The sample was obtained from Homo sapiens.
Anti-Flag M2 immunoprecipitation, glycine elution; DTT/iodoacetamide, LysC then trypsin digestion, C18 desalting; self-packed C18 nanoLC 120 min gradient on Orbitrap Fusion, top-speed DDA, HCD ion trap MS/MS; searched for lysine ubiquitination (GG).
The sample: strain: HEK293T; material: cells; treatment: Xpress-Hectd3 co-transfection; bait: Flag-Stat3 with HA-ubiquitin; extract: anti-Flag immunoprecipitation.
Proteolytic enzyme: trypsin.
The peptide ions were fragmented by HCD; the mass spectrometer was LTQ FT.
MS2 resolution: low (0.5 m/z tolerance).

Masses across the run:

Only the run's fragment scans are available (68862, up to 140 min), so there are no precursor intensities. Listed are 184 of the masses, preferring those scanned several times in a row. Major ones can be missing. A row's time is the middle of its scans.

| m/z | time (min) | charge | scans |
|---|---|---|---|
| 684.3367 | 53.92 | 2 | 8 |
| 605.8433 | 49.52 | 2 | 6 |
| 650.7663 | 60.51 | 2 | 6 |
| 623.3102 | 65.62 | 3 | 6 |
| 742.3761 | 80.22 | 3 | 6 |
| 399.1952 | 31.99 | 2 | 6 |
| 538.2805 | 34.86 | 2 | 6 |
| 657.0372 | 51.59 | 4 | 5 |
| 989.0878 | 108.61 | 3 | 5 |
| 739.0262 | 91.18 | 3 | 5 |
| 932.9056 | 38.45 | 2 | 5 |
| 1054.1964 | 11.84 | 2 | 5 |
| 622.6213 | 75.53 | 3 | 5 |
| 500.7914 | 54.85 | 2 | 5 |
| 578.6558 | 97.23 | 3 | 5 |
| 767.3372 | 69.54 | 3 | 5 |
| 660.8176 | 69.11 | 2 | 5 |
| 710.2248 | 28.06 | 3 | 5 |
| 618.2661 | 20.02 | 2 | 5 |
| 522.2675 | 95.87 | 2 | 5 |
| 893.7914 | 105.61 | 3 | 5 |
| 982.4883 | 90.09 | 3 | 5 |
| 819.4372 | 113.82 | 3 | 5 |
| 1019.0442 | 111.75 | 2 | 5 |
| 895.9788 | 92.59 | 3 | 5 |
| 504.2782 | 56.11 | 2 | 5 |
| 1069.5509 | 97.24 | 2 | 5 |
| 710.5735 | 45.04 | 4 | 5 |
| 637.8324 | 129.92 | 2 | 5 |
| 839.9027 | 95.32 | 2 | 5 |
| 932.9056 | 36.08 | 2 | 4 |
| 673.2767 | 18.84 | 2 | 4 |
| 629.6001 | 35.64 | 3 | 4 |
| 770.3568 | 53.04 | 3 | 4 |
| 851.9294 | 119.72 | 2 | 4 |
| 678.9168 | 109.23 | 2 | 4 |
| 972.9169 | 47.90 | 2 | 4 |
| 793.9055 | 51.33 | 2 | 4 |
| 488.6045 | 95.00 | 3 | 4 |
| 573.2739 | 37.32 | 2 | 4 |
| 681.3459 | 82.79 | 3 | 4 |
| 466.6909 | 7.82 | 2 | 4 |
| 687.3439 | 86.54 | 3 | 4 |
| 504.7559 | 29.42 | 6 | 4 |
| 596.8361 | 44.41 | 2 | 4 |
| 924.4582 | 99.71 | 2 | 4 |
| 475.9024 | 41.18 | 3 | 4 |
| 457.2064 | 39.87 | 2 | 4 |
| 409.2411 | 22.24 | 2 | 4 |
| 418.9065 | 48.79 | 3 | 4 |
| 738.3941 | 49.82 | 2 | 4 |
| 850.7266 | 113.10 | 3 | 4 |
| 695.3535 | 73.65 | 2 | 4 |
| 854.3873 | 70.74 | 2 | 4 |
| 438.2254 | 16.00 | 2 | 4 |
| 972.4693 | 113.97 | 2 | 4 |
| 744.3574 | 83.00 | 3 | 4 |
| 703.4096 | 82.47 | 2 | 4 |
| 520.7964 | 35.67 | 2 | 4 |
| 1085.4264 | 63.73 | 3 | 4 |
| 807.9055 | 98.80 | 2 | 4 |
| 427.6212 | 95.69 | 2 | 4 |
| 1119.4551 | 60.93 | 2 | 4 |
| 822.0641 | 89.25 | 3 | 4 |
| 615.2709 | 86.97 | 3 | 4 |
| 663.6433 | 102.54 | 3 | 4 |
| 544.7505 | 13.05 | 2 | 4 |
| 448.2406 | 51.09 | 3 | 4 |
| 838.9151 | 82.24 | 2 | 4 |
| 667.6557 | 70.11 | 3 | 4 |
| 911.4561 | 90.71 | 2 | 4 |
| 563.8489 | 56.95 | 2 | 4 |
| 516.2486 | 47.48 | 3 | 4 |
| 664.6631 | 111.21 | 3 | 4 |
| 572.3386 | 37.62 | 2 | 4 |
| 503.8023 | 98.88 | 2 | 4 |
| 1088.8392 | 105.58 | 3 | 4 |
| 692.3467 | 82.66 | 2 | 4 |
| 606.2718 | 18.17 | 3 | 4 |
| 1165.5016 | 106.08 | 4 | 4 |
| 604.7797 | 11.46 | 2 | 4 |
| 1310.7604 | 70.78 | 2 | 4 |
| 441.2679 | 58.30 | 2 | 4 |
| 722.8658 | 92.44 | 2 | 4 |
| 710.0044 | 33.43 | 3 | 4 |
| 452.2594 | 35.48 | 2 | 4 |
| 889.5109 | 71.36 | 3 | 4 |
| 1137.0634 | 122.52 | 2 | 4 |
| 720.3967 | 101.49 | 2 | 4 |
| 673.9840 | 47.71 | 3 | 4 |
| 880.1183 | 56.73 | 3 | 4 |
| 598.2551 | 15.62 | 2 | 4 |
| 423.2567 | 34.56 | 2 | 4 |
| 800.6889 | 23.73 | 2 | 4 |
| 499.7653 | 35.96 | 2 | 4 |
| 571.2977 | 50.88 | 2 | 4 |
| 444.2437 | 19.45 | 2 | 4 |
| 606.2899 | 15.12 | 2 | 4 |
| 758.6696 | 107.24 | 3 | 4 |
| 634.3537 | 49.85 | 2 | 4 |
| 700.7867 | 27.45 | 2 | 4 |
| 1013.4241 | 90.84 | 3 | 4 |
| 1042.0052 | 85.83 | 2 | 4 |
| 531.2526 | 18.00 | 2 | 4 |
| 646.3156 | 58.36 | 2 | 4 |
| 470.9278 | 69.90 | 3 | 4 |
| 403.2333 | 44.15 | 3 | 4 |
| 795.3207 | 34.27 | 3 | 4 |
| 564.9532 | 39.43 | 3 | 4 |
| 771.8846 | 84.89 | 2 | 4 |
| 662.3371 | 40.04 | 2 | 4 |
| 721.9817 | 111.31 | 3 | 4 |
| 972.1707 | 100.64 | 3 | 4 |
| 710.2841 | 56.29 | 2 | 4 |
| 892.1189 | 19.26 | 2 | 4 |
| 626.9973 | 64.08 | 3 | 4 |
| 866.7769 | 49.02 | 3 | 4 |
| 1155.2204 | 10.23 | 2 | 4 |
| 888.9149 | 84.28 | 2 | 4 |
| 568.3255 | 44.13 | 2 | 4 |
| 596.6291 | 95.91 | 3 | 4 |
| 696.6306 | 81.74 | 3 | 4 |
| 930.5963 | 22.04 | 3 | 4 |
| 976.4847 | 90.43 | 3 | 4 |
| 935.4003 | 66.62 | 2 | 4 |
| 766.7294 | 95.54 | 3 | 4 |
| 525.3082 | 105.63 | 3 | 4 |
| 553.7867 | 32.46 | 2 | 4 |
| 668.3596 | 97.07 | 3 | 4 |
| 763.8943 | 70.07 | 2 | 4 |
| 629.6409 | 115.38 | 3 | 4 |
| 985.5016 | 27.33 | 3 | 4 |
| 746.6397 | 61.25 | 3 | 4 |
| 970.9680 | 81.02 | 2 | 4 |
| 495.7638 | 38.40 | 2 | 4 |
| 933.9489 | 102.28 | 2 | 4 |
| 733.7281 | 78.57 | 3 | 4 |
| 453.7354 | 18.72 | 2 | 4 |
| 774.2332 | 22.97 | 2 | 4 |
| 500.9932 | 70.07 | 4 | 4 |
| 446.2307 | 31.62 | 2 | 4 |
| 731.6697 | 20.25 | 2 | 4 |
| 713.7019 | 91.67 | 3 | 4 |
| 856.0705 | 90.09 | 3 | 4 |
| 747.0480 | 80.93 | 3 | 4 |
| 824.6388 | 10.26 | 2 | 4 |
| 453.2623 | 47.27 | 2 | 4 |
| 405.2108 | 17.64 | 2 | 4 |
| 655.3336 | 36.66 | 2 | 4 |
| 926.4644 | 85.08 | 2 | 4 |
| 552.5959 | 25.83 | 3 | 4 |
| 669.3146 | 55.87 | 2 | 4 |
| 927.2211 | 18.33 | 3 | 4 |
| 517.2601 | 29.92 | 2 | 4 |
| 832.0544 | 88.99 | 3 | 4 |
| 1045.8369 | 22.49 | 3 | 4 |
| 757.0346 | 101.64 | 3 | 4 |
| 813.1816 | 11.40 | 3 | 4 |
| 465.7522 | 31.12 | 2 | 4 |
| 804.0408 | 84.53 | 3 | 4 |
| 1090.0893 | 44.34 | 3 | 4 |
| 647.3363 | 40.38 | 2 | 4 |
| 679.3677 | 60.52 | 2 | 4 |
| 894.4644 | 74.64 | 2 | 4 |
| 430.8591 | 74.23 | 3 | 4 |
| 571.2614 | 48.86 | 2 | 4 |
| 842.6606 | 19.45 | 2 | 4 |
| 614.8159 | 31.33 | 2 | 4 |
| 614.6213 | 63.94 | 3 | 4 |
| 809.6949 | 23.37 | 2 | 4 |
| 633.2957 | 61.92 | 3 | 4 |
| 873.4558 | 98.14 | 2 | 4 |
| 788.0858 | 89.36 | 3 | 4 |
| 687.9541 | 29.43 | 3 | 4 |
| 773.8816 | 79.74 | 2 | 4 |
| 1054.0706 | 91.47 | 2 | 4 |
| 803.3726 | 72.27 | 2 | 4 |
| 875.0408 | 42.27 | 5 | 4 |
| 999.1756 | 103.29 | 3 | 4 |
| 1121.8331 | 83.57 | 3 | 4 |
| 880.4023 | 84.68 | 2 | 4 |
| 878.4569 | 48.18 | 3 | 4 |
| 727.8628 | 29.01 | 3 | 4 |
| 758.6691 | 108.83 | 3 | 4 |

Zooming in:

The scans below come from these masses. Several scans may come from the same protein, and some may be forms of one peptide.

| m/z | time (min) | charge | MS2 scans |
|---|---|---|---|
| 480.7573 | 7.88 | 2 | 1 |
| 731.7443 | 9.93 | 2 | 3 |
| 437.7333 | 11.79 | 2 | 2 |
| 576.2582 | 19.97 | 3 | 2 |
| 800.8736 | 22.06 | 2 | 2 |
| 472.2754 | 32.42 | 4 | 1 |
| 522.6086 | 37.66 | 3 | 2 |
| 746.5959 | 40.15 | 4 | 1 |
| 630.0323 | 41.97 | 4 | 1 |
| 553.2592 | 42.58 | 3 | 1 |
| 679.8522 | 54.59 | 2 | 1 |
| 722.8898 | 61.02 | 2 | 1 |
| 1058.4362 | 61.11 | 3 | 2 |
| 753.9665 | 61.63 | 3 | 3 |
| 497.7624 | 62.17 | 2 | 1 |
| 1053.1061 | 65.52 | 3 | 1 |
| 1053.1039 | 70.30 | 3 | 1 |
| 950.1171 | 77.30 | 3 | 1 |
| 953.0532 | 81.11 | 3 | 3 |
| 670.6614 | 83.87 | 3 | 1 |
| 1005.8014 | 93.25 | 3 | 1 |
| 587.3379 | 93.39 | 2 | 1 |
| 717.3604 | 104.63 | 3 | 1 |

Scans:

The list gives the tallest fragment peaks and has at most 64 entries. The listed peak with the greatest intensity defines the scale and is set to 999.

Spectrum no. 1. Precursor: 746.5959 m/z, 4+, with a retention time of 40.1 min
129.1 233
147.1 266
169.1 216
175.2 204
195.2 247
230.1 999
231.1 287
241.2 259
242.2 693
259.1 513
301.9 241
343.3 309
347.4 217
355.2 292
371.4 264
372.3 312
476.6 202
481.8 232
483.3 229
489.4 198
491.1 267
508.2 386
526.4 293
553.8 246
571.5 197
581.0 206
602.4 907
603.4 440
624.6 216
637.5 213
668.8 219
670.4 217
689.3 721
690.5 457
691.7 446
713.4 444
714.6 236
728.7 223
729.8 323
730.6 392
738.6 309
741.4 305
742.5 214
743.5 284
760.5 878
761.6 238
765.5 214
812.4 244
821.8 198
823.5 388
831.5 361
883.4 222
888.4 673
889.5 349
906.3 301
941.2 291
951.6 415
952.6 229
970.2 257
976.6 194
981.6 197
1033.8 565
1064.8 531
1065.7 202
What each peak is: 147.1 -> y1 +K, 602.4 -> y6, 301.9 -> y6 2+, 689.3 -> y7 +S, 760.5 -> y8 +A, 831.5 -> y9 +A, 259.1 -> b2 +EE, 372.3 -> b3 +L, 941.2 -> b19 2+, 976.6 -> b20 2+ +A, 241.2 -> b2-H2O, 483.3 -> b4-NH3, 883.4 -> b9-H2O, 981.6 -> b10-NH3, 743.5 -> b7 or y8-NH3, 812.4 -> b8-H2O or b16-H2O 2+, 603.4 -> y6 isotope, 761.6 -> y8 isotope
Candidates, best first: {"EELQAN[Deamidated]GSAPAADKEEPAAAGSGAASPSAAEK": 0.85, "EELQ[Deamidated]ANGSAPAADKEEPAAAGSGAASPSAAEK": 0.05}
Protein: Myristoylated alanine-rich C-kinase substrate (MARCKS, P29966)

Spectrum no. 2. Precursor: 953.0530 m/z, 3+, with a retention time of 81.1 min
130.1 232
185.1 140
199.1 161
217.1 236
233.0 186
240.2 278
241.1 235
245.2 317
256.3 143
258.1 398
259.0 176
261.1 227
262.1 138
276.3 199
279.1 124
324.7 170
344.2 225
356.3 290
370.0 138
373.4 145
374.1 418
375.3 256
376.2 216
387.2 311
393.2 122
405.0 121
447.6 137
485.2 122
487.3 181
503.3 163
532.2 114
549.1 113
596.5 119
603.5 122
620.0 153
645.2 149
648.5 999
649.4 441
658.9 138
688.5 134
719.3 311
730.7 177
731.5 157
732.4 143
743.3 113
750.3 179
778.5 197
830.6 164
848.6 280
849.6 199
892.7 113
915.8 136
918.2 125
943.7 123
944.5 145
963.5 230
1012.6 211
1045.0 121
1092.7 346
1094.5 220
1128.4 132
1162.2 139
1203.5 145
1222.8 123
What each peak is: 276.3 -> y2 +EK, 648.5 -> y5 +PFQ, 324.7 -> y5 2+, 719.3 -> y6 +A, 848.6 -> y7 +E, 963.5 -> y8 +D, 1092.7 -> y9 +E, 261.1 -> b2 +EM, 374.1 -> b3 +L, 387.2 -> y3-NH3, 356.3 -> b3-H2O, 487.3 -> b4-H2O, 649.4 -> y5 isotope
Candidates, best first: {"EMLMEDVGSEEEQEEEDEAPFQEK": 0.90}
Protein: Nuclear ubiquitous casein and cyclin-dependent kinase substrate 1 (NUCKS1, Q9H1E3)

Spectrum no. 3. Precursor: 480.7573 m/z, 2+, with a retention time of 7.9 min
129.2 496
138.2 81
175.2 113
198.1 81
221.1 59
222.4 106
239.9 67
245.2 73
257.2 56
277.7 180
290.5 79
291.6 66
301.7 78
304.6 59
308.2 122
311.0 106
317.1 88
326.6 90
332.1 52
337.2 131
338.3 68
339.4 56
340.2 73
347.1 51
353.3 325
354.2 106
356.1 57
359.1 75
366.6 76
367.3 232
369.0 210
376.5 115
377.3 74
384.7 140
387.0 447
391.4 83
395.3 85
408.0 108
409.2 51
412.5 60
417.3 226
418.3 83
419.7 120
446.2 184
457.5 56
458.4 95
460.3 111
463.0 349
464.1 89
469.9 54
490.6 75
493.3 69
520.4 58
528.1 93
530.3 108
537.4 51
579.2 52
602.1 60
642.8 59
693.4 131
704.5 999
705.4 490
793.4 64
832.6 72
What each peak is: 175.2 -> y1 +R, 520.4 -> y4 +SEE, 704.5 -> y6 +PS, 832.6 -> y7 +K, 257.2 -> b2 +KK, 337.2 -> b3-NH3, 705.4 -> y6 isotope
Candidates, best first: {"KKPSSEER": 0.98}
Protein: PC4 and SFRS1-interacting protein (PSIP1, O75475)

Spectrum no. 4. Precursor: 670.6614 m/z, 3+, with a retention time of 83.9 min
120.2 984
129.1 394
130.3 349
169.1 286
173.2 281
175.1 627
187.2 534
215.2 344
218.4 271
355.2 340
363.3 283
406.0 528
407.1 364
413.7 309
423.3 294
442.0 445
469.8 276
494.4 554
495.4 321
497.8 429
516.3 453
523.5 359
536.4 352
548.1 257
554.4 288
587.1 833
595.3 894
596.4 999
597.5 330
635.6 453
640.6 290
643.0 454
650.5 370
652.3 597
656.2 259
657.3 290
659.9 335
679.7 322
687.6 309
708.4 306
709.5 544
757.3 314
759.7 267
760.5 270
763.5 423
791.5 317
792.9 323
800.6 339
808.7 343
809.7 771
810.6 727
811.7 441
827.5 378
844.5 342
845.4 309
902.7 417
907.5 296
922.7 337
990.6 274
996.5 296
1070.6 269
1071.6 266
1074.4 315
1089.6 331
What each peak is: 175.1 -> y1 +R, 494.4 -> y4 +SMT, 595.3 -> y5 +T, 708.4 -> y6 +I, 809.7 -> y7 +T, 922.7 -> y8 +L, 757.3 -> b6, 844.5 -> b7 +S, 1070.6 -> b9-H2O, 120.2 -> F immonium
Candidates, best first: {"VHYENNSPFLTITSMTR": 0.90}

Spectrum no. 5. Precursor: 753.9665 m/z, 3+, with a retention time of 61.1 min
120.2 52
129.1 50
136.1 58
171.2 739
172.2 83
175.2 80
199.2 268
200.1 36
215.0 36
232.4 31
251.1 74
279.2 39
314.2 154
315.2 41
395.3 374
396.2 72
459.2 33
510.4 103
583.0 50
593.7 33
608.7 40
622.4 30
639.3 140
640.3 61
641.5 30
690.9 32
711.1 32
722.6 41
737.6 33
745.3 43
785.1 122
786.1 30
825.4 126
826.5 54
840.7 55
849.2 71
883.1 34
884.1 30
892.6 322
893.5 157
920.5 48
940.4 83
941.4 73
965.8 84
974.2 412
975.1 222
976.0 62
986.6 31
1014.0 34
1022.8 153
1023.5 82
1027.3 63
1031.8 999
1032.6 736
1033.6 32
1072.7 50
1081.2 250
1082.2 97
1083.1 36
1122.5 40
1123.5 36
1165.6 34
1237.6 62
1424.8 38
What each peak is: 175.2 -> y1 +R, 395.3 -> y3 +YG, 510.4 -> y4 +D, 639.3 -> y5 +E, 825.4 -> y7 +AD, 940.4 -> y8 +D, 583.0 -> y10 2+ +SD[Cation:Na], 785.1 -> y13 2+ +FQE, 892.6 -> y15 2+ +SQ, 974.2 -> y16 2+ +Y, 1031.8 -> y17 2+ +D, 1081.2 -> y18 2+ +V, 199.2 -> b2 +VV, 314.2 -> b3 +D, 459.2 -> b4-H2O, 1165.6 -> b10-H2O, 171.2 -> a2, 1022.8 -> y17-H2O 2+ or y17-NH3 2+, 120.2 -> F immonium, 136.1 -> Y immonium, 396.2 -> y3 isotope, 640.3 -> y5 isotope, 826.5 -> y7 isotope
Candidates, best first: {"VVDYSQFQESDDADEDYGR plus a sodium ion in place of a proton (+21.982 Da), site not determined": 0.90}
Protein: Nuclear ubiquitous casein and cyclin-dependent kinase substrate 1 (NUCKS1, Q9H1E3)

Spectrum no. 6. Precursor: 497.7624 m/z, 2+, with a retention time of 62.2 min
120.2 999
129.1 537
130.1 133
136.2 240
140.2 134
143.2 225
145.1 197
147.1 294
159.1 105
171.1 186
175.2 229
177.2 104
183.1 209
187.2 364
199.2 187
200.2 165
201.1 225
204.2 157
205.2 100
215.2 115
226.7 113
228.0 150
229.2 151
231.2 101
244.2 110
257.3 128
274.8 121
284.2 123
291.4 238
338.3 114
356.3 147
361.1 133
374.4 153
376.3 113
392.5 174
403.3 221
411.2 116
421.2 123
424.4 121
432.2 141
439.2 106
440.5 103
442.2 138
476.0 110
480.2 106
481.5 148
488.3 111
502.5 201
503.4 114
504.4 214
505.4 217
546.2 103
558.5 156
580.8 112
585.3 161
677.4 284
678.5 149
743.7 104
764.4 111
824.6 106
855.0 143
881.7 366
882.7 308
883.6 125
What each peak is: 147.1 -> y1 +K, 204.2 -> y2 +G, 291.4 -> y3 +S, 392.5 -> y4 +T, 505.4 -> y5 +L, 677.4 -> y7 +GD, 824.6 -> y8 +F, 881.7 -> y9 +G, 171.1 -> b2 +LG, 129.1 -> y1-H2O, 187.2 -> y2-NH3, 585.3 -> b6-H2O, 143.2 -> a2, 120.2 -> F immonium, 678.5 -> y7 isotope
Candidates, best first: {"LGFGDLTSGK": 0.99}
Protein: Cytochrome c oxidase assembly protein COX19 (COX19, Q49B96)

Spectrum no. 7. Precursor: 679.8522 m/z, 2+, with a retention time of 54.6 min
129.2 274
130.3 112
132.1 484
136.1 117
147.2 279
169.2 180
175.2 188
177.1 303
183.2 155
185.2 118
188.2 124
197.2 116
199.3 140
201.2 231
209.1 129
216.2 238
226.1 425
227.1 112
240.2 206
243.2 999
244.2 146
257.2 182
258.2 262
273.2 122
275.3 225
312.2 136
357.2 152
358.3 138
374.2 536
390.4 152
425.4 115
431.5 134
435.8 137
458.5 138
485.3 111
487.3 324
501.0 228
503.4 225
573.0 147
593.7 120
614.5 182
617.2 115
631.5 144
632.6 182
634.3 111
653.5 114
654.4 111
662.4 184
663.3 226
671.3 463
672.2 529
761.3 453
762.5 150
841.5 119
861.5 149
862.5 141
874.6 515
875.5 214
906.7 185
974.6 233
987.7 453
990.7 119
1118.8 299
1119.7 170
What each peak is: 175.2 -> y1 +R, 874.6 -> y6, 987.7 -> y7 +I, 243.2 -> b2 +EL, 485.3 -> b4 +EI, 614.5 -> b5 +E, 671.3 -> prec-H2O 2+, 875.5 -> y6 isotope
Candidates, best first: {"ELEIEERERR": 0.95}
Protein: Eukaryotic translation initiation factor 3 subunit A (EIF3A, Q14152)

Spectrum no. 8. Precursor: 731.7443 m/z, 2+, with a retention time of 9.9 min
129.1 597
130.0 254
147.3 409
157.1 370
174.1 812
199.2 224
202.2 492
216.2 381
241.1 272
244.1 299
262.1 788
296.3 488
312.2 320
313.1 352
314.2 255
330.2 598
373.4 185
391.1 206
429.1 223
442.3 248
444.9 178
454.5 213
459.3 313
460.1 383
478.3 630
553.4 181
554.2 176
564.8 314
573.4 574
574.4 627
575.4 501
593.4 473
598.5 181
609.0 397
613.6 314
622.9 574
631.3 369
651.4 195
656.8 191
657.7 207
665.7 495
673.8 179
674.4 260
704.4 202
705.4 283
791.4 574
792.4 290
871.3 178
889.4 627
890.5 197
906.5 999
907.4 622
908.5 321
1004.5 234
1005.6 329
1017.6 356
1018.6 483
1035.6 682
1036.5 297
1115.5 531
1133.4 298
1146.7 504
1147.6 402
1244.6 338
What each peak is: 147.3 -> y1 +K, 262.1 -> y2 +D, 391.1 -> y3 +E, 478.3 -> y4 +S, 593.4 -> y5 +D, 889.4 -> y7 +S[Phospho]E, 1004.5 -> y8 +D, 1133.4 -> y9 +E, 631.3 -> y10 2+ +Q, 202.2 -> b2 +NS, 330.2 -> b3 +Q, 459.3 -> b4 +E, 574.4 -> b5 +D, 129.1 -> y1-H2O, 244.1 -> y2-H2O, 373.4 -> y3-H2O, 704.4 -> y6-H2O, 705.4 -> y6-NH3, 791.4 -> y7-H3PO4, 871.3 -> y7-H2O, 906.5 -> y8-H3PO4, 1035.6 -> y9-H3PO4, 312.2 -> b3-H2O, 442.3 -> b4-NH3, 174.1 -> a2, 792.4 -> y7-H3PO4 isotope, 890.5 -> y7 isotope, 907.4 -> y8-H3PO4 isotope, 1036.5 -> y9-H3PO4 isotope
Candidates, best first: {"NSQEDS[Phospho]EDSEDK": 0.75, "NSQEDSEDS[Phospho]EDK": 0.20}
Protein: Nuclear ubiquitous casein and cyclin-dependent kinase substrate 1 (NUCKS1, Q9H1E3)

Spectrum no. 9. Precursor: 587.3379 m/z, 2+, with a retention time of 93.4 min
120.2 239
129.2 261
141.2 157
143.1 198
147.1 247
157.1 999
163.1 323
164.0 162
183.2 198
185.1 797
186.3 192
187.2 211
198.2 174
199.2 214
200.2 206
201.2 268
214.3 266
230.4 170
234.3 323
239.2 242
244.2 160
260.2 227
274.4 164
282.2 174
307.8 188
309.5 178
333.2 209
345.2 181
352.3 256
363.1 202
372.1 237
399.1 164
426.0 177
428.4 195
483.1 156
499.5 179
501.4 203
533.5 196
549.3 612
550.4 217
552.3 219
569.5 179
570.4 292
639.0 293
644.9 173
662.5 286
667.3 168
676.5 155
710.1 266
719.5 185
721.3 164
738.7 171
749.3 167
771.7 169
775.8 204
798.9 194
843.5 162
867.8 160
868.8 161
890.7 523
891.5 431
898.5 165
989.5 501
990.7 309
What each peak is: 147.1 -> y1 +K, 234.3 -> y2 +S, 333.2 -> y3 +V, 549.3 -> y5 +SE, 662.5 -> y6 +L, 890.7 -> y8 +DI, 989.5 -> y9 +V, 185.1 -> b2 +AL, 399.1 -> b4 +VD, 129.2 -> y1-H2O, 157.1 -> a2, 550.4 -> y5 isotope, 990.7 -> y9 isotope
Candidates, best first: {"ALVDILSEVSK": 0.99}
Protein: Myb-binding protein 1A (MYBBP1A, Q9BQG0)

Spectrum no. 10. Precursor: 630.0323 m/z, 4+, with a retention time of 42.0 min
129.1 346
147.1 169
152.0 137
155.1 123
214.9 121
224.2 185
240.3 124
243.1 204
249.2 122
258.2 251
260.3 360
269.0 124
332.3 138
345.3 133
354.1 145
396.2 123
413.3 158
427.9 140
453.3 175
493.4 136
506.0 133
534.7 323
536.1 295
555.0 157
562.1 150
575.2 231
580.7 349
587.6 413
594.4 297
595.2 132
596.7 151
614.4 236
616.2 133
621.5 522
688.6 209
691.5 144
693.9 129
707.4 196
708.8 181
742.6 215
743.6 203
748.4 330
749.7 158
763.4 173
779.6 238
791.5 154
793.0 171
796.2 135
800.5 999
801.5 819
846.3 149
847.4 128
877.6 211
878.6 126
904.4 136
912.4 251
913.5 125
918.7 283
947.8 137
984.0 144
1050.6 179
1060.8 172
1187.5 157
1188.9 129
What each peak is: 147.1 -> y1 +K, 594.4 -> y5, 691.5 -> y6 +P, 129.1 -> y1-H2O, 595.2 -> y5 isotope
Candidates, best first: {"SEDGTPAEDGTPAATGGSQPPSM[Oxidation]GRK": 0.45}
Protein: Myb-binding protein 1A (MYBBP1A, Q9BQG0), if the peptide is right

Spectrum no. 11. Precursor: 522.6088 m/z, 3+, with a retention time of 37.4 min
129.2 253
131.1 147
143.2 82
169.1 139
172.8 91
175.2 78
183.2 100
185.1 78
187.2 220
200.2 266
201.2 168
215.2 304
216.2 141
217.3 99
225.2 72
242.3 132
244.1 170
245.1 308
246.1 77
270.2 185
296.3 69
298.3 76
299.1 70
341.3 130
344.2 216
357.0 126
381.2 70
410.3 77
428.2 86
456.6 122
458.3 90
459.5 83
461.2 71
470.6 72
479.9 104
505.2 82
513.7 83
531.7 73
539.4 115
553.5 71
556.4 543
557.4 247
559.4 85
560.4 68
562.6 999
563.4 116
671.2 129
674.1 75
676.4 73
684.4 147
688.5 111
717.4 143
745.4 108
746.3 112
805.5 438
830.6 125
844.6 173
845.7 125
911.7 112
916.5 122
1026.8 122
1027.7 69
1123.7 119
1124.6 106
What each peak is: 131.1 -> y2 2+ +NK, 556.4 -> y5 +PPT, 684.4 -> y6 +K, 428.2 -> y8 2+ +AV, 911.7 -> y9 +G, 456.6 -> y9 2+, 1026.8 -> y10 +D, 513.7 -> y10 2+, 1123.7 -> y11 +P, 562.6 -> y11 2+, 676.4 -> y13 2+ +EV, 215.2 -> b2 +VD, 344.2 -> b3 +E, 357.0 -> b7 2+, 129.2 -> y1-H2O, 539.4 -> y5-NH3, 553.5 -> y11-H2O 2+, 187.2 -> a2, 557.4 -> y5 isotope, 1027.7 -> y10 isotope, 1124.6 -> y11 isotope
Candidates, best first: {"VDEVPDGAVKPPTNK": 0.99}
Protein: PC4 and SFRS1-interacting protein (PSIP1, O75475)

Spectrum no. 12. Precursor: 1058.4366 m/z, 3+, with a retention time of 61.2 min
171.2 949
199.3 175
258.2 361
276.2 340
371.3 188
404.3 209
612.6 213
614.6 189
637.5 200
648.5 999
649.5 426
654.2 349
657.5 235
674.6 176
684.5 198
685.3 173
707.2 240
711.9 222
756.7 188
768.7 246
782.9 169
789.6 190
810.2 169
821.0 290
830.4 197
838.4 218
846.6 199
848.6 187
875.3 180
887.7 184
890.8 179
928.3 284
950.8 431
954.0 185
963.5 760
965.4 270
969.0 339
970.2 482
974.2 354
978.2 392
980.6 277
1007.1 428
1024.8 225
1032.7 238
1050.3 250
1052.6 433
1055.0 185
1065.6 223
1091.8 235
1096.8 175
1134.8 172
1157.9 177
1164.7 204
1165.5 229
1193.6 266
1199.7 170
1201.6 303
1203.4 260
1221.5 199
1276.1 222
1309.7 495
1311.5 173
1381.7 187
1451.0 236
Against scan 2, the neutral mass is about 316.15 Da heavier. Recurring here: that scan's y2, y5 and y8.
What each peak is: 276.2 -> y2 +EK, 404.3 -> y3 +Q, 648.5 -> y5 +PF, 963.5 -> y8 +DEA, 1055.0 -> y18 2+, 1065.6 -> b8, 1164.7 -> b9 +V, 830.4 -> y7-H2O, 1032.7 -> b17-H2O 2+, 1193.6 -> a10, 848.6 -> b14 2+ or y7, 1203.4 -> b10-H2O or y10-H2O, 1221.5 -> y10 or b10, 1052.6 -> prec-H2O 3+, 649.5 -> y5 isotope
Candidates, best first: {"QREM[Oxidation]LM[Oxidation]EDVGSEEEQEEEDEAPFQEK": 0.90}
Protein: Nuclear ubiquitous casein and cyclin-dependent kinase substrate 1 (NUCKS1, Q9H1E3)

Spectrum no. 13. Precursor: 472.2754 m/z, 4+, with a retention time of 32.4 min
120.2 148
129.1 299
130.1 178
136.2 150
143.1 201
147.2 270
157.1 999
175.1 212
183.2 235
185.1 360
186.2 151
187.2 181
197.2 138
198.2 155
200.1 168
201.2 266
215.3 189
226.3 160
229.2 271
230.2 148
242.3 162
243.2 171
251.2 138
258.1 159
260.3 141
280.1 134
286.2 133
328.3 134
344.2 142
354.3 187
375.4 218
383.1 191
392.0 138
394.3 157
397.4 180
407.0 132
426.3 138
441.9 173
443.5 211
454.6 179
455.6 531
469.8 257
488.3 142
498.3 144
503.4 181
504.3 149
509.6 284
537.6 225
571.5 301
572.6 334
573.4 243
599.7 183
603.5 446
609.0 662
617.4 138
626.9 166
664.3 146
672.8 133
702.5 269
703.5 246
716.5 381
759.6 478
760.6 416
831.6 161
What each peak is: 147.2 -> y1 +K, 260.3 -> y2 +L, 537.6 -> y10 2+, 201.2 -> b2 +TV, 571.5 -> b5 +LEQ, 242.3 -> y2-H2O, 183.2 -> b2-H2O
Candidates, best first: {"TVLEQLELSVKDGTILK": 0.90}
Protein: Histone acetyltransferase KAT6A (KAT6A, Q92794)

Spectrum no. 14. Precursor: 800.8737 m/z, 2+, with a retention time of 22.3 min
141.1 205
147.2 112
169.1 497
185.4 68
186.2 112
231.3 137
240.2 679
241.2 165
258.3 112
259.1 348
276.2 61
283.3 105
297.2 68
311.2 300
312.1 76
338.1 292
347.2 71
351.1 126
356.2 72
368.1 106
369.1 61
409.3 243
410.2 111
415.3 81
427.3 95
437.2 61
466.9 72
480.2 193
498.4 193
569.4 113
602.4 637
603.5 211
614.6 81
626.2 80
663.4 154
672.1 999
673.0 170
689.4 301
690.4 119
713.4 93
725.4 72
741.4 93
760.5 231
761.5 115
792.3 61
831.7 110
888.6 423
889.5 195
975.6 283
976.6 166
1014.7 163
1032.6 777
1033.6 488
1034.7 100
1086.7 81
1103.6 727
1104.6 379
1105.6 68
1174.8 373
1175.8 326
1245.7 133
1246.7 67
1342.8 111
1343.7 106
Against scan 1, this peptide measures about 1382.62 Da lighter. Recurring here: scan 1's b2, y1, y6, y7 and y8.
What each peak is: 147.2 -> y1 +K, 276.2 -> y2 +E, 347.2 -> y3 +A, 602.4 -> y6 +PSA, 689.4 -> y7 +S, 760.5 -> y8 +A, 888.6 -> y10 +GA, 975.6 -> y11 +S, 1032.6 -> y12 +G, 1103.6 -> y13 +A, 1174.8 -> y14 +A, 1245.7 -> y15 +A, 1342.8 -> y16 +P, 672.1 -> y16 2+, 259.1 -> b2 +EE, 356.2 -> b3 +P, 427.3 -> b4 +A, 498.4 -> b5 +A, 569.4 -> b6 +A, 626.2 -> b7 +G, 713.4 -> b8 +S, 258.3 -> y2-H2O, 614.6 -> y15-H2O 2+, 338.1 -> b3-H2O, 409.3 -> b4-H2O, 231.3 -> a2, 603.5 -> y6 isotope, 690.4 -> y7 isotope, 761.5 -> y8 isotope, 889.5 -> y10 isotope, 976.6 -> y11 isotope, 1033.6 -> y12 isotope, 1104.6 -> y13 isotope, 1175.8 -> y14 isotope, 1246.7 -> y15 isotope, 1343.7 -> y16 isotope
Candidates, best first: {"EEPAAAGSGAASPSAAEK": 0.99}
Protein: Myristoylated alanine-rich C-kinase substrate (MARCKS, P29966)

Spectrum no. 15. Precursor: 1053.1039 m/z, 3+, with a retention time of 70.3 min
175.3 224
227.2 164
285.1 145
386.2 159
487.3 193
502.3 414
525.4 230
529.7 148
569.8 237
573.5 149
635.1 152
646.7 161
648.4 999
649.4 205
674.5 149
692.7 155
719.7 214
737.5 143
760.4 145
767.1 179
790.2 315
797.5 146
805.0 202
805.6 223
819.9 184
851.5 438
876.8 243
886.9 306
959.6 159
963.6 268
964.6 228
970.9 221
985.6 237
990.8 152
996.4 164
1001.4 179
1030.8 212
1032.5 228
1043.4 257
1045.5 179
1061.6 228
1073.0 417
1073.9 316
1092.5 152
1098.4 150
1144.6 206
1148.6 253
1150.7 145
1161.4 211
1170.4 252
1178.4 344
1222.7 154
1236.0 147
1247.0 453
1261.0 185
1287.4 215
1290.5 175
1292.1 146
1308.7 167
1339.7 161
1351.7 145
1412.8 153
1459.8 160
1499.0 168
Against scan 12, this peptide measures about 16.00 Da lighter. Recurring here: that scan's y5 and y8. Moved by the same mass: scan 12's b9 to 1148.6.
What each peak is: 648.4 -> y5, 963.6 -> y8 +DEA, 1092.5 -> y9 +E, 285.1 -> b2 +QR, 674.5 -> b5 +EM[Oxidation]L, 805.6 -> b6 +M, 525.4 -> b8 2+ +ED, 1148.6 -> b9 +V, 1098.4 -> b18 2+, 1032.5 -> b8-NH3, 767.1 -> b13-H2O 2+, 386.2 -> a3 or y3-H2O, 649.4 -> y5 isotope
Candidates, best first: {"QREM[Oxidation]LMEDVGSEEEQEEEDEAPFQEK": 0.60, "QREMLM[Oxidation]EDVGSEEEQEEEDEAPFQEK": 0.25}
Protein: Nuclear ubiquitous casein and cyclin-dependent kinase substrate 1 (NUCKS1, Q9H1E3)

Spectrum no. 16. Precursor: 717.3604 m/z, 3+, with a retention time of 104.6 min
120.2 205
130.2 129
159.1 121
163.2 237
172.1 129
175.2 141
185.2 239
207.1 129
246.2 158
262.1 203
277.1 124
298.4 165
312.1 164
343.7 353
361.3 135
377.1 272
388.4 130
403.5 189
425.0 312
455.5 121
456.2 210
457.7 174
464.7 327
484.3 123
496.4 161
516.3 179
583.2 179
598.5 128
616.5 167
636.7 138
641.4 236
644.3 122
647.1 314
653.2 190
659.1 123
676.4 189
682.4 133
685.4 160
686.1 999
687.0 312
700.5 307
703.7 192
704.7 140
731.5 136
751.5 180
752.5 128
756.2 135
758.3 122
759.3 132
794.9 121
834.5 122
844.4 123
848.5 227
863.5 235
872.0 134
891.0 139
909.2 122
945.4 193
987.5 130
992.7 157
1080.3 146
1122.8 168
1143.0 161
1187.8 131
What each peak is: 175.2 -> y1 +R, 262.1 -> y2 +S, 464.7 -> y14 3+, 794.9 -> b16 2+, 583.2 -> b11 2+ or y17 3+, 759.3 -> y8-H2O or b15 2+
Candidates, best first: {"LSDSKVKSMTSAHGSASVNSR selected as M+1": 0.55}
Protein: Centrosomal protein of 170 kDa (CEP170, Q5SW79), if the peptide is right

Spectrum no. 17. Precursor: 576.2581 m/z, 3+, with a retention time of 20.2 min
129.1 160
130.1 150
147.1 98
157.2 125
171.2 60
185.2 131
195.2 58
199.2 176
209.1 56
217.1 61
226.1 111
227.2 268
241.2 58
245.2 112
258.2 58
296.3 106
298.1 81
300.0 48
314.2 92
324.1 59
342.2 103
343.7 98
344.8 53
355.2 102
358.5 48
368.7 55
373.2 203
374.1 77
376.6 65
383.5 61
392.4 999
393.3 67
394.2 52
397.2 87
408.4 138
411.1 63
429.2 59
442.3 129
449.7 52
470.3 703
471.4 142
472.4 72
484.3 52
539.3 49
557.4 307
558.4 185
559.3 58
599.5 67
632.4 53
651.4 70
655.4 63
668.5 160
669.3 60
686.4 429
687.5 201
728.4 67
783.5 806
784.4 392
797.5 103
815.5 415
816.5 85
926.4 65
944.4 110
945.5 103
What each peak is: 147.1 -> y1 +K, 373.2 -> y3 +PE, 470.3 -> y4 +P, 557.4 -> y5 +S, 783.5 -> y7 +PE, 392.4 -> y7 2+, 185.2 -> b2 +SP, 442.3 -> b4 +KE, 815.5 -> b7 +EDE, 408.4 -> b7 2+, 944.4 -> b8 +E, 258.2 -> y2-H2O, 539.3 -> y5-H2O, 296.3 -> b3-NH3, 157.2 -> a2 or b3 2+, 343.7 -> b6 2+ or y6 2+, 668.5 -> y6-H2O or b6-H2O, 686.4 -> y6 or b6, 471.4 -> y4 isotope, 784.4 -> y7 isotope, 816.5 -> b7 isotope
Candidates, best first: {"SPKEEDEEPESPPEK": 0.99}
Protein: Nuclear ubiquitous casein and cyclin-dependent kinase substrate 1 (NUCKS1, Q9H1E3)

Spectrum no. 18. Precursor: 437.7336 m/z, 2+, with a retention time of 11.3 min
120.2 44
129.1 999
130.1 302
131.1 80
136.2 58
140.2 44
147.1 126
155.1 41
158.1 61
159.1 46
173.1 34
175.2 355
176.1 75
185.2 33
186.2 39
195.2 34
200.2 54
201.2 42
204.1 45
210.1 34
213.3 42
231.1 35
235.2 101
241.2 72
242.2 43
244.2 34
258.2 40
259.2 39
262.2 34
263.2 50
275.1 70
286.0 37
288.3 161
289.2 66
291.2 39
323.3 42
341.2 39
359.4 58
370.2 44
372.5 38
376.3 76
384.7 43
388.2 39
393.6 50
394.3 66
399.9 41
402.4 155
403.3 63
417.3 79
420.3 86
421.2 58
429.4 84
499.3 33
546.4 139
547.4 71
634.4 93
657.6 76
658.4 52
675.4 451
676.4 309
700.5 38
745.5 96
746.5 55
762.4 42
What each peak is: 175.2 -> y1 +R, 288.3 -> y2 +L, 417.3 -> y3 +E, 546.4 -> y4 +E, 675.4 -> y5 +E, 402.4 -> y6 2+ +K, 200.2 -> b2 +AK, 700.5 -> b6, 158.1 -> y1-NH3
Candidates, best first: {"AKEEELR": 0.90}

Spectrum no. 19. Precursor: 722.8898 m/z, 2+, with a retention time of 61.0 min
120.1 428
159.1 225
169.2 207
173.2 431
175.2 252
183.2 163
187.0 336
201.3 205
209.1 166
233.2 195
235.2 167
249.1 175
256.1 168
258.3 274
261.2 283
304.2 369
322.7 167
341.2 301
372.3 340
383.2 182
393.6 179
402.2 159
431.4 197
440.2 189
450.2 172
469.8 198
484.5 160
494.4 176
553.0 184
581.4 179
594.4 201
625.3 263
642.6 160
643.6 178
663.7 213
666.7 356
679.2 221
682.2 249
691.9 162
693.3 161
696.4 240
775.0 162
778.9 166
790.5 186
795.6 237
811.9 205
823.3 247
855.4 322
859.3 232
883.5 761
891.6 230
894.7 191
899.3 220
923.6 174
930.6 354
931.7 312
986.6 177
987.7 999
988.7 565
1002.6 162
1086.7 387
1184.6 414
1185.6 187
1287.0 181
What each peak is: 175.2 -> y1 +R, 930.6 -> y9, 987.7 -> y10 +G, 494.4 -> y10 2+, 1086.7 -> y11 +V, 594.4 -> y12 2+ +T, 159.1 -> b2 +AS, 258.3 -> b3 +V, 341.2 -> b4-H2O, 988.7 -> y10 isotope
Candidates, best first: {"ASVTVGGEQISAIGR": 0.65}
Protein: D-aminoacyl-tRNA deacylase 1 (DTD1, Q8TEA8), if the peptide is right

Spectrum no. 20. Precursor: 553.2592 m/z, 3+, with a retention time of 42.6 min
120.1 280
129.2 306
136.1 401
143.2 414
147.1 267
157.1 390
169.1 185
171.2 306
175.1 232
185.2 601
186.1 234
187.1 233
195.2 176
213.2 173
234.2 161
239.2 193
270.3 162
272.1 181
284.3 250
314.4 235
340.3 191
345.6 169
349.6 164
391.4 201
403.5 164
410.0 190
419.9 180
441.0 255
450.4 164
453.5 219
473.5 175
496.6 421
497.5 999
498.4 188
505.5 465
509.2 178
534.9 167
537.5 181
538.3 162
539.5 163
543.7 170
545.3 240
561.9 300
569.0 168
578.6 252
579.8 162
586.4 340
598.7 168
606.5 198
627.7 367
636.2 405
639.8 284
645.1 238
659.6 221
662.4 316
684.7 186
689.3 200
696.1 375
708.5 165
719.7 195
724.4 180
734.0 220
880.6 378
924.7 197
What each peak is: 143.2 -> b2 +AA, 272.1 -> b3 +E, 314.4 -> b6 2+ +KQV, 724.4 -> b7 +P, 419.9 -> b9 2+ +GG, 505.5 -> b12 2+ +GGG, 719.7 -> b19 2+, 391.4 -> b8 2+ or y6
Candidates, best first: {"AAEKQVPGGGGGGGSGGGGGSG": 0.45, "LGLDSEEDYYTPQK": 0.05}
Protein: Signal recognition particle subunit SRP68 (SRP68, Q9UHB9), if the peptide is right

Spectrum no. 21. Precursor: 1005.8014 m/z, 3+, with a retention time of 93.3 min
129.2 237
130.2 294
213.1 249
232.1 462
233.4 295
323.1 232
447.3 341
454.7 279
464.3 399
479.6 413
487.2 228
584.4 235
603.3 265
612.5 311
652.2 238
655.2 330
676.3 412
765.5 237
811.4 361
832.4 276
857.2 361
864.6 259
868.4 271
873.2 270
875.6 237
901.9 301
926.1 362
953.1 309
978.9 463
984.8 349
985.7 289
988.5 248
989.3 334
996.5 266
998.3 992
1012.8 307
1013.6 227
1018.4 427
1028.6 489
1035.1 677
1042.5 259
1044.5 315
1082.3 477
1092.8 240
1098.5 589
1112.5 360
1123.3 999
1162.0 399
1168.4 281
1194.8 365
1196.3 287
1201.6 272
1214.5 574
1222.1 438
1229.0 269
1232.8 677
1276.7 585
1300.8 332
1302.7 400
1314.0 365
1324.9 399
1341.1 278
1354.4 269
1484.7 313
What each peak is: no ion series assigned
Candidates, best first: not identified

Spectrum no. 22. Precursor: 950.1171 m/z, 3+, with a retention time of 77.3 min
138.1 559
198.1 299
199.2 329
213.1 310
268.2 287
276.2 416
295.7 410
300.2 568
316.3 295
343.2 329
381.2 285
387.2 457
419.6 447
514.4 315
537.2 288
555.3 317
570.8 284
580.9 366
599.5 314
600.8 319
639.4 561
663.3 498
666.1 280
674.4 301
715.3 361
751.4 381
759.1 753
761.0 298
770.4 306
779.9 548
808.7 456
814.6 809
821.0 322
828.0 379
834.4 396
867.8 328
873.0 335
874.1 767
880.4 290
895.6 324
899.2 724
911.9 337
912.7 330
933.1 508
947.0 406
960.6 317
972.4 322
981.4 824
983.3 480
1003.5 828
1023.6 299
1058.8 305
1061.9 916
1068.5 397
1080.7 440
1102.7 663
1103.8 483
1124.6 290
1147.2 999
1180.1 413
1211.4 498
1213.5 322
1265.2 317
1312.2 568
What each peak is: 770.4 -> y9, 983.3 -> y12 +AAA, 1080.7 -> y13 +P, 1068.5 -> y25 2+, 1211.4 -> y29 2+, 663.3 -> b16 2+
Candidates, best first: {"EEPAAAGSGAASPSAAEKGEPAAAAAPEAGASP": 0.30}
Protein: Myristoylated alanine-rich C-kinase substrate (MARCKS, P29966), if the peptide is right

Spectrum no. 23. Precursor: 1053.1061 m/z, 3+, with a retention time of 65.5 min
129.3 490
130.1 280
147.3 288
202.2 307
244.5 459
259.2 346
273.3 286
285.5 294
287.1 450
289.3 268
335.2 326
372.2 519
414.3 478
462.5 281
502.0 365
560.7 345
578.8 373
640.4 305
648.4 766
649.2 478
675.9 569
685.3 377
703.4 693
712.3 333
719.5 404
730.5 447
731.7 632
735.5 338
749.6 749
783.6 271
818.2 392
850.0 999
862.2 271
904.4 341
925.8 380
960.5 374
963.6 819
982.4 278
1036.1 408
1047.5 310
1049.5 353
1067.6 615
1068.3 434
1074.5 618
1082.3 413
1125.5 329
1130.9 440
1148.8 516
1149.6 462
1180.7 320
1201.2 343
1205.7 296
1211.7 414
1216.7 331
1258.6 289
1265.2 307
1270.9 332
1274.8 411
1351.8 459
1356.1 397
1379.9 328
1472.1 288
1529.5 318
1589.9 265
Against scan 12, the neutral mass is about 15.99 Da lighter. Recurring here: scan 12's y5 and y8. Moved by the same mass: scan 12's b8 to 1049.5.
What each peak is: 147.3 -> y1 +K, 648.4 -> y5, 719.5 -> y6 +A, 963.6 -> y8 +DE, 285.5 -> b2 +QR, 414.3 -> b3 +E, 273.3 -> b4 2+ +M, 1049.5 -> b8, 1205.7 -> b10 +VG, 904.4 -> b15 2+, 129.3 -> y1-H2O, 1047.5 -> prec-H2O 3+
Candidates, best first: {"QREMLM[Oxidation]EDVGSEEEQEEEDEAPFQEK": 0.75, "QREM[Oxidation]LMEDVGSEEEQEEEDEAPFQEK": 0.10}
Protein: Nuclear ubiquitous casein and cyclin-dependent kinase substrate 1 (NUCKS1, Q9H1E3)

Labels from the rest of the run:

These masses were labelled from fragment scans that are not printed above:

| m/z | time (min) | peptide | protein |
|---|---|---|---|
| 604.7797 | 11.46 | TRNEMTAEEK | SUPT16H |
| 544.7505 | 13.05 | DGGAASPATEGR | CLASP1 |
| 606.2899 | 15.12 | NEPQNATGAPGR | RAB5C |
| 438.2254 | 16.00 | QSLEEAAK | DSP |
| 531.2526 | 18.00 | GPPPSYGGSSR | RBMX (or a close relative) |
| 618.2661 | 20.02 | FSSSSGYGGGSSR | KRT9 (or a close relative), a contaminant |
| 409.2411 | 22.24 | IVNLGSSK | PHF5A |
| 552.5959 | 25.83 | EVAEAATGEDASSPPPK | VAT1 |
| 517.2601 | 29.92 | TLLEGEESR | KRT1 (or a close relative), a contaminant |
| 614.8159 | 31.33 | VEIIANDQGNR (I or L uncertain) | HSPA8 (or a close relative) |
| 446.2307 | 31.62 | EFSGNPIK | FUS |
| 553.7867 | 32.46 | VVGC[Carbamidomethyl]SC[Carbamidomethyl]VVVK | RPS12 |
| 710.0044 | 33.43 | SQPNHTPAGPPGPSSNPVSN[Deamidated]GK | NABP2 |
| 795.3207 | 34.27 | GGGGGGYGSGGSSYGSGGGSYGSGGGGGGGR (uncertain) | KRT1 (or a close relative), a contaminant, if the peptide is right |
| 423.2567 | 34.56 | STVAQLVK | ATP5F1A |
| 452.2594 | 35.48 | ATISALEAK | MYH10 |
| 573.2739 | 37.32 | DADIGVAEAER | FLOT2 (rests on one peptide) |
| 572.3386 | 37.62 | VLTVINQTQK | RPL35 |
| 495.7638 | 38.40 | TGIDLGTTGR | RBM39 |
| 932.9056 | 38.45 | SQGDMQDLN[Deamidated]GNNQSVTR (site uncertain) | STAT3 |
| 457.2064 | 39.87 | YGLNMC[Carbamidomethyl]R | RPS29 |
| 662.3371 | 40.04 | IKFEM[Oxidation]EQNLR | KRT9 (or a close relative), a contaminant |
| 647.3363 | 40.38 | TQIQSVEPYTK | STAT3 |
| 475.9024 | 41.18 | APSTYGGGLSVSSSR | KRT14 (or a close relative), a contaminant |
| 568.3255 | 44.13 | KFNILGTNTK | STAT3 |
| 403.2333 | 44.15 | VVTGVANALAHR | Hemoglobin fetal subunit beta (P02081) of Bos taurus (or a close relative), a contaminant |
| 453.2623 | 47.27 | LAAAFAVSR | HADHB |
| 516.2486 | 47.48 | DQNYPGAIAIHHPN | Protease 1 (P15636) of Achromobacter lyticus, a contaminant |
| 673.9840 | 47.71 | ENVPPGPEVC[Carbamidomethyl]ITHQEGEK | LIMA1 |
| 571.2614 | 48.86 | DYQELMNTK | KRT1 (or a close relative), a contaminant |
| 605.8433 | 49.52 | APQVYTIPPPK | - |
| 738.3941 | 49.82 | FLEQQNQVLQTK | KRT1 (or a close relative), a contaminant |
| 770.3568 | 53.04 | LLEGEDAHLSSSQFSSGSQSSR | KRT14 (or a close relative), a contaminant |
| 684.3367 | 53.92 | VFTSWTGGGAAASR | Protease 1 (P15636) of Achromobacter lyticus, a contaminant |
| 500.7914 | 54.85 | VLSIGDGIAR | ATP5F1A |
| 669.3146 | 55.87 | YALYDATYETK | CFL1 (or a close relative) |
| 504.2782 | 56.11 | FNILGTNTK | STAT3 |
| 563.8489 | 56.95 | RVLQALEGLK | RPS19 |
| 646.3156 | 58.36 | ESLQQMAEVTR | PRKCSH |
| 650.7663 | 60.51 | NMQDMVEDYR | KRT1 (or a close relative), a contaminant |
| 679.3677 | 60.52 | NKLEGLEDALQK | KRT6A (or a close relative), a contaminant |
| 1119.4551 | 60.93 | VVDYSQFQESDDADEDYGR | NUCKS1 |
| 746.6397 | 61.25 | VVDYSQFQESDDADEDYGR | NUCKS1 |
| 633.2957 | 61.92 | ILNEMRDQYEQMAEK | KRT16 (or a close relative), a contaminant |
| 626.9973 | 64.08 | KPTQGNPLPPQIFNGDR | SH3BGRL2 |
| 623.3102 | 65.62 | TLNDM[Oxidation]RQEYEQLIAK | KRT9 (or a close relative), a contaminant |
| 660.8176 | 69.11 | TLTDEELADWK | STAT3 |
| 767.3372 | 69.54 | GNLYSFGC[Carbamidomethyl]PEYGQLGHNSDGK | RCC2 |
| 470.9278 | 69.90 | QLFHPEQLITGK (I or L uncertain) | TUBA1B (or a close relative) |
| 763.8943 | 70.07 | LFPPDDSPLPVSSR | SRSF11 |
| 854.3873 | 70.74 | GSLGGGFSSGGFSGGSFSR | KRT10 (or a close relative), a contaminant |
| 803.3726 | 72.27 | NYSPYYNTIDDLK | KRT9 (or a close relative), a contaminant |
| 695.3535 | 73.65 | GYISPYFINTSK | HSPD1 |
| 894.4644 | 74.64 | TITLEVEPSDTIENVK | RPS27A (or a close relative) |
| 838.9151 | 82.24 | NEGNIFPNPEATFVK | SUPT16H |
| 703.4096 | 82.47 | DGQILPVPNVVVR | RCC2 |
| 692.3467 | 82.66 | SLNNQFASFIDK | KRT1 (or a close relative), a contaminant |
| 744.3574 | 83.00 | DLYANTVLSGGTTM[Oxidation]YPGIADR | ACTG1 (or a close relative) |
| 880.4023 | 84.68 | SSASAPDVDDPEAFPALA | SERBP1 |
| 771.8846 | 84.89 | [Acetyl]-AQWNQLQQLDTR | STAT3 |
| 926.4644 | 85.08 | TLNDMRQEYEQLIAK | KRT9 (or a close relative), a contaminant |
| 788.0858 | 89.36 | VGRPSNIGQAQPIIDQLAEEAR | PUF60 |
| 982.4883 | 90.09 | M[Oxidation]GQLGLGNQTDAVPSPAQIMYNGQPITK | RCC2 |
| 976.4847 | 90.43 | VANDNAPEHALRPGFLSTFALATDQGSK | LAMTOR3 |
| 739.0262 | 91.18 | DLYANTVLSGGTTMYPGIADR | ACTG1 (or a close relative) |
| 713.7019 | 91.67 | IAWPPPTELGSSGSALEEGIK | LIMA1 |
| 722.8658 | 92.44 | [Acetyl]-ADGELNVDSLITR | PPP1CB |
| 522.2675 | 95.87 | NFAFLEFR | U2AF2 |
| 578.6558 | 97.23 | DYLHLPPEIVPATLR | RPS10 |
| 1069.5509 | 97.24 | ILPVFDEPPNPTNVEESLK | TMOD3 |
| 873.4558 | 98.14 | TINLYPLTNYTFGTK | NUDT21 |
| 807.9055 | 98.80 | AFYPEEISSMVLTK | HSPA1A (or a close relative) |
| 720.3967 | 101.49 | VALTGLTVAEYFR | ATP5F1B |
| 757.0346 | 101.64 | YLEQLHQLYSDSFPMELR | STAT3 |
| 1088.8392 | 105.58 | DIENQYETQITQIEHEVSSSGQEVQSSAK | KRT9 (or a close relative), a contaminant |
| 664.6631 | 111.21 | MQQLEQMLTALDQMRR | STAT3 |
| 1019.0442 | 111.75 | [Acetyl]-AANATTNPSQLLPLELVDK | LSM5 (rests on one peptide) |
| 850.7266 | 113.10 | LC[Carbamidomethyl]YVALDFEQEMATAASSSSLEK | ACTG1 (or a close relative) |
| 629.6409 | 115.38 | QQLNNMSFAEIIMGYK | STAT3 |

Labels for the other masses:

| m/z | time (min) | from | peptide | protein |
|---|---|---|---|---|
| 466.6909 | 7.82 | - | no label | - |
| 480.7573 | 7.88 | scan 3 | KKPSSEER | PSIP1 |
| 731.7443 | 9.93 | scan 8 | NSQEDS[Phospho]EDSEDK (site uncertain) | NUCKS1 |
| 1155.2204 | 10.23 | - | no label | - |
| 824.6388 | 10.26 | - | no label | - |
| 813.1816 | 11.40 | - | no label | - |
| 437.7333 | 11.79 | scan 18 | AKEEELR | - |
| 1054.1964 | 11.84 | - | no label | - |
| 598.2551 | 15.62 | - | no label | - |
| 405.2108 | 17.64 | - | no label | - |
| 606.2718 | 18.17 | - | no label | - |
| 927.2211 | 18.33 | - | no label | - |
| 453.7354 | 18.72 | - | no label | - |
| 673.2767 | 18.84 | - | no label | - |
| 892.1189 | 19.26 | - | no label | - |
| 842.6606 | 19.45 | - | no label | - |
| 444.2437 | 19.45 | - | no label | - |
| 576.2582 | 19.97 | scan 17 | SPKEEDEEPESPPEK | NUCKS1 |
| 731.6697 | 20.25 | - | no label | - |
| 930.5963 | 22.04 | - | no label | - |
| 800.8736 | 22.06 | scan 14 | EEPAAAGSGAASPSAAEK | MARCKS |
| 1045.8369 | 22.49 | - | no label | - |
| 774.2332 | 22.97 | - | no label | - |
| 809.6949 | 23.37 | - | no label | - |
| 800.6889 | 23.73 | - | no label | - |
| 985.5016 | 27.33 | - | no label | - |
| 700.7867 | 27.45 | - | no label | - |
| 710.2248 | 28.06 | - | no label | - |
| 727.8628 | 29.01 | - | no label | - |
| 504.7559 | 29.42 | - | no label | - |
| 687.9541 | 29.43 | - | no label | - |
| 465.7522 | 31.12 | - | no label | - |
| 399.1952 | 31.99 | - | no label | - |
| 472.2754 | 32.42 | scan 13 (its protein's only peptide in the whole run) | TVLEQLELSVKDGTILK | KAT6A (rests on one peptide) |
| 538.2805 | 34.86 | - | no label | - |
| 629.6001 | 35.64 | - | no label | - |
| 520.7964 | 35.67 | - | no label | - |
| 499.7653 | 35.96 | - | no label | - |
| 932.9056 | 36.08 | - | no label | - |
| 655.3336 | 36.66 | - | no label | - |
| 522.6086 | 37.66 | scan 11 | VDEVPDGAVKPPTNK | PSIP1 |
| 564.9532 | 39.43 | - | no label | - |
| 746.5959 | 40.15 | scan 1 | EELQAN[Deamidated]GSAPAADKEEPAAAGSGAASPSAAEK (site uncertain) | MARCKS |
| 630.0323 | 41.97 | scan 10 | SEDGTPAEDGTPAATGGSQPPSM[Oxidation]GRK (only a guess) | MYBBP1A, if the peptide is right |
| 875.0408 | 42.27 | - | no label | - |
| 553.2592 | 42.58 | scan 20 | AAEKQVPGGGGGGGSGGGGGSG (only a guess) | SRP68, if the peptide is right |
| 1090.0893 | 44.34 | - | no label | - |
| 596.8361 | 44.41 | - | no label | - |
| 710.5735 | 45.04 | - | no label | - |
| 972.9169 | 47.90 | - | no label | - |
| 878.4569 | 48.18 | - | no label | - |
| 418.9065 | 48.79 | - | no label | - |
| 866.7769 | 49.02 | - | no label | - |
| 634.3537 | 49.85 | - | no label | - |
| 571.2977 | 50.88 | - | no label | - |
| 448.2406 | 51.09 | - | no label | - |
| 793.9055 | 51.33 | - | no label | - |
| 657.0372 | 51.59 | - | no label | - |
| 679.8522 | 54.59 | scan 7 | ELEIEERERR | EIF3A |
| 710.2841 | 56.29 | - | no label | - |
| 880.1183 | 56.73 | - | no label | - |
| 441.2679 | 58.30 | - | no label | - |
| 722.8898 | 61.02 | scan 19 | ASVTVGGEQISAIGR (uncertain) | DTD1, if the peptide is right |
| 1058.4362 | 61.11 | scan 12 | QREM[Oxidation]LM[Oxidation]EDVGSEEEQEEEDEAPFQEK | NUCKS1 |
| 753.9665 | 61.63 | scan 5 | VVDYSQFQESDDADEDYGR + a sodium ion in place of a proton (+21.982 Da) (site open) | NUCKS1 |
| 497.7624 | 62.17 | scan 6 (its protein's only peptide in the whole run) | LGFGDLTSGK | COX19 (rests on one peptide) |
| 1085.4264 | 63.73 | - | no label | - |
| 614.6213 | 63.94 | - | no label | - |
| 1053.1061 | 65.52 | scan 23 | QREMLM[Oxidation]EDVGSEEEQEEEDEAPFQEK (site uncertain) | NUCKS1 |
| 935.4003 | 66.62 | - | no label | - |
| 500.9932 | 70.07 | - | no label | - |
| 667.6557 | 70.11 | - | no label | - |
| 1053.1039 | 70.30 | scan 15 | QREM[Oxidation]LMEDVGSEEEQEEEDEAPFQEK (site uncertain) | NUCKS1 |
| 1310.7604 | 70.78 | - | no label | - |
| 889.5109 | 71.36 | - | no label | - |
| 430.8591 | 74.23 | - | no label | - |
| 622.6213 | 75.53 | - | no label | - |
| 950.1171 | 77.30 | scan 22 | EEPAAAGSGAASPSAAEKGEPAAAAAPEAGASP (only a guess) | MARCKS, if the peptide is right |
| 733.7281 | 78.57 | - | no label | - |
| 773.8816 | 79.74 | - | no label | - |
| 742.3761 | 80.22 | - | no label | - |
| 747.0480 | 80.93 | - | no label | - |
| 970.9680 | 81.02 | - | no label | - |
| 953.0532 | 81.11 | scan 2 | EMLMEDVGSEEEQEEEDEAPFQEK | NUCKS1 |
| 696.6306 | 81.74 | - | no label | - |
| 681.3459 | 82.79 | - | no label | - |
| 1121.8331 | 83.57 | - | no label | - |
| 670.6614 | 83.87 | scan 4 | VHYENNSPFLTITSMTR | - |
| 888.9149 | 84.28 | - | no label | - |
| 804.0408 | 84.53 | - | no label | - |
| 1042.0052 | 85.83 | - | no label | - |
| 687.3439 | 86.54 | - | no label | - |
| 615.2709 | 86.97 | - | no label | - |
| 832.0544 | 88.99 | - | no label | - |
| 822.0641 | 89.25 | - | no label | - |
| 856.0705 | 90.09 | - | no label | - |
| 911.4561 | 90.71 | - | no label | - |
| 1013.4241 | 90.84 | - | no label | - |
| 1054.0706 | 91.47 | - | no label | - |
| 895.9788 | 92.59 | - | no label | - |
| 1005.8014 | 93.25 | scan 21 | no label | - |
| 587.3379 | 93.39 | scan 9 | ALVDILSEVSK | MYBBP1A |
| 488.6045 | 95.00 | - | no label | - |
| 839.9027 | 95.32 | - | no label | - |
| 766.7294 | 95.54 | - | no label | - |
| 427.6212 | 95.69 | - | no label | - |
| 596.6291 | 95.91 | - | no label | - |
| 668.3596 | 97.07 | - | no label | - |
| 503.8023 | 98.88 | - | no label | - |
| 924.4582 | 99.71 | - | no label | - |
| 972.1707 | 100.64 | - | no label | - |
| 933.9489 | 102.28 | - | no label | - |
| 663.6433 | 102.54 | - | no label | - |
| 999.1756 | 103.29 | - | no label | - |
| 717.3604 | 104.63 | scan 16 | LSDSKVKSMTSAHGSASVNSR selected as M+1 (uncertain) | CEP170, if the peptide is right |
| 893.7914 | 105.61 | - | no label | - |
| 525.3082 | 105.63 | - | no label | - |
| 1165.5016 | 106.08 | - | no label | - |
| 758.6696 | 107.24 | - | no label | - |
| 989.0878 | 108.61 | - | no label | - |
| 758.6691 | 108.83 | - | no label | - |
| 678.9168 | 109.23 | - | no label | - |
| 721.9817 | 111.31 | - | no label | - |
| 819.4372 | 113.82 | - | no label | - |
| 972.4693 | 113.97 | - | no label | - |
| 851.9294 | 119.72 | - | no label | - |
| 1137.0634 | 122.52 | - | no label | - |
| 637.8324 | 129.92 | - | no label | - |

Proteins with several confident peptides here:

- Scans 1 and 14: 2 peptides of Myristoylated alanine-rich C-kinase substrate (MARCKS, P29966). These scans cover residues 56-87 of its 332 residues. Scan 22 may belong here too.
- Scans 2, 5, 8, 12, 15, 17 and 23: 5 peptides of Nuclear ubiquitous casein and cyclin-dependent kinase substrate 1 (NUCKS1, Q9H1E3). These scans cover residues 10-28, 53-64, 103-128 and 204-218 of its 243 residues.
- Scans 3 and 11: 2 peptides of PC4 and SFRS1-interacting protein (PSIP1, O75475). These scans cover residues 25-39 and 510-517 of its 530 residues.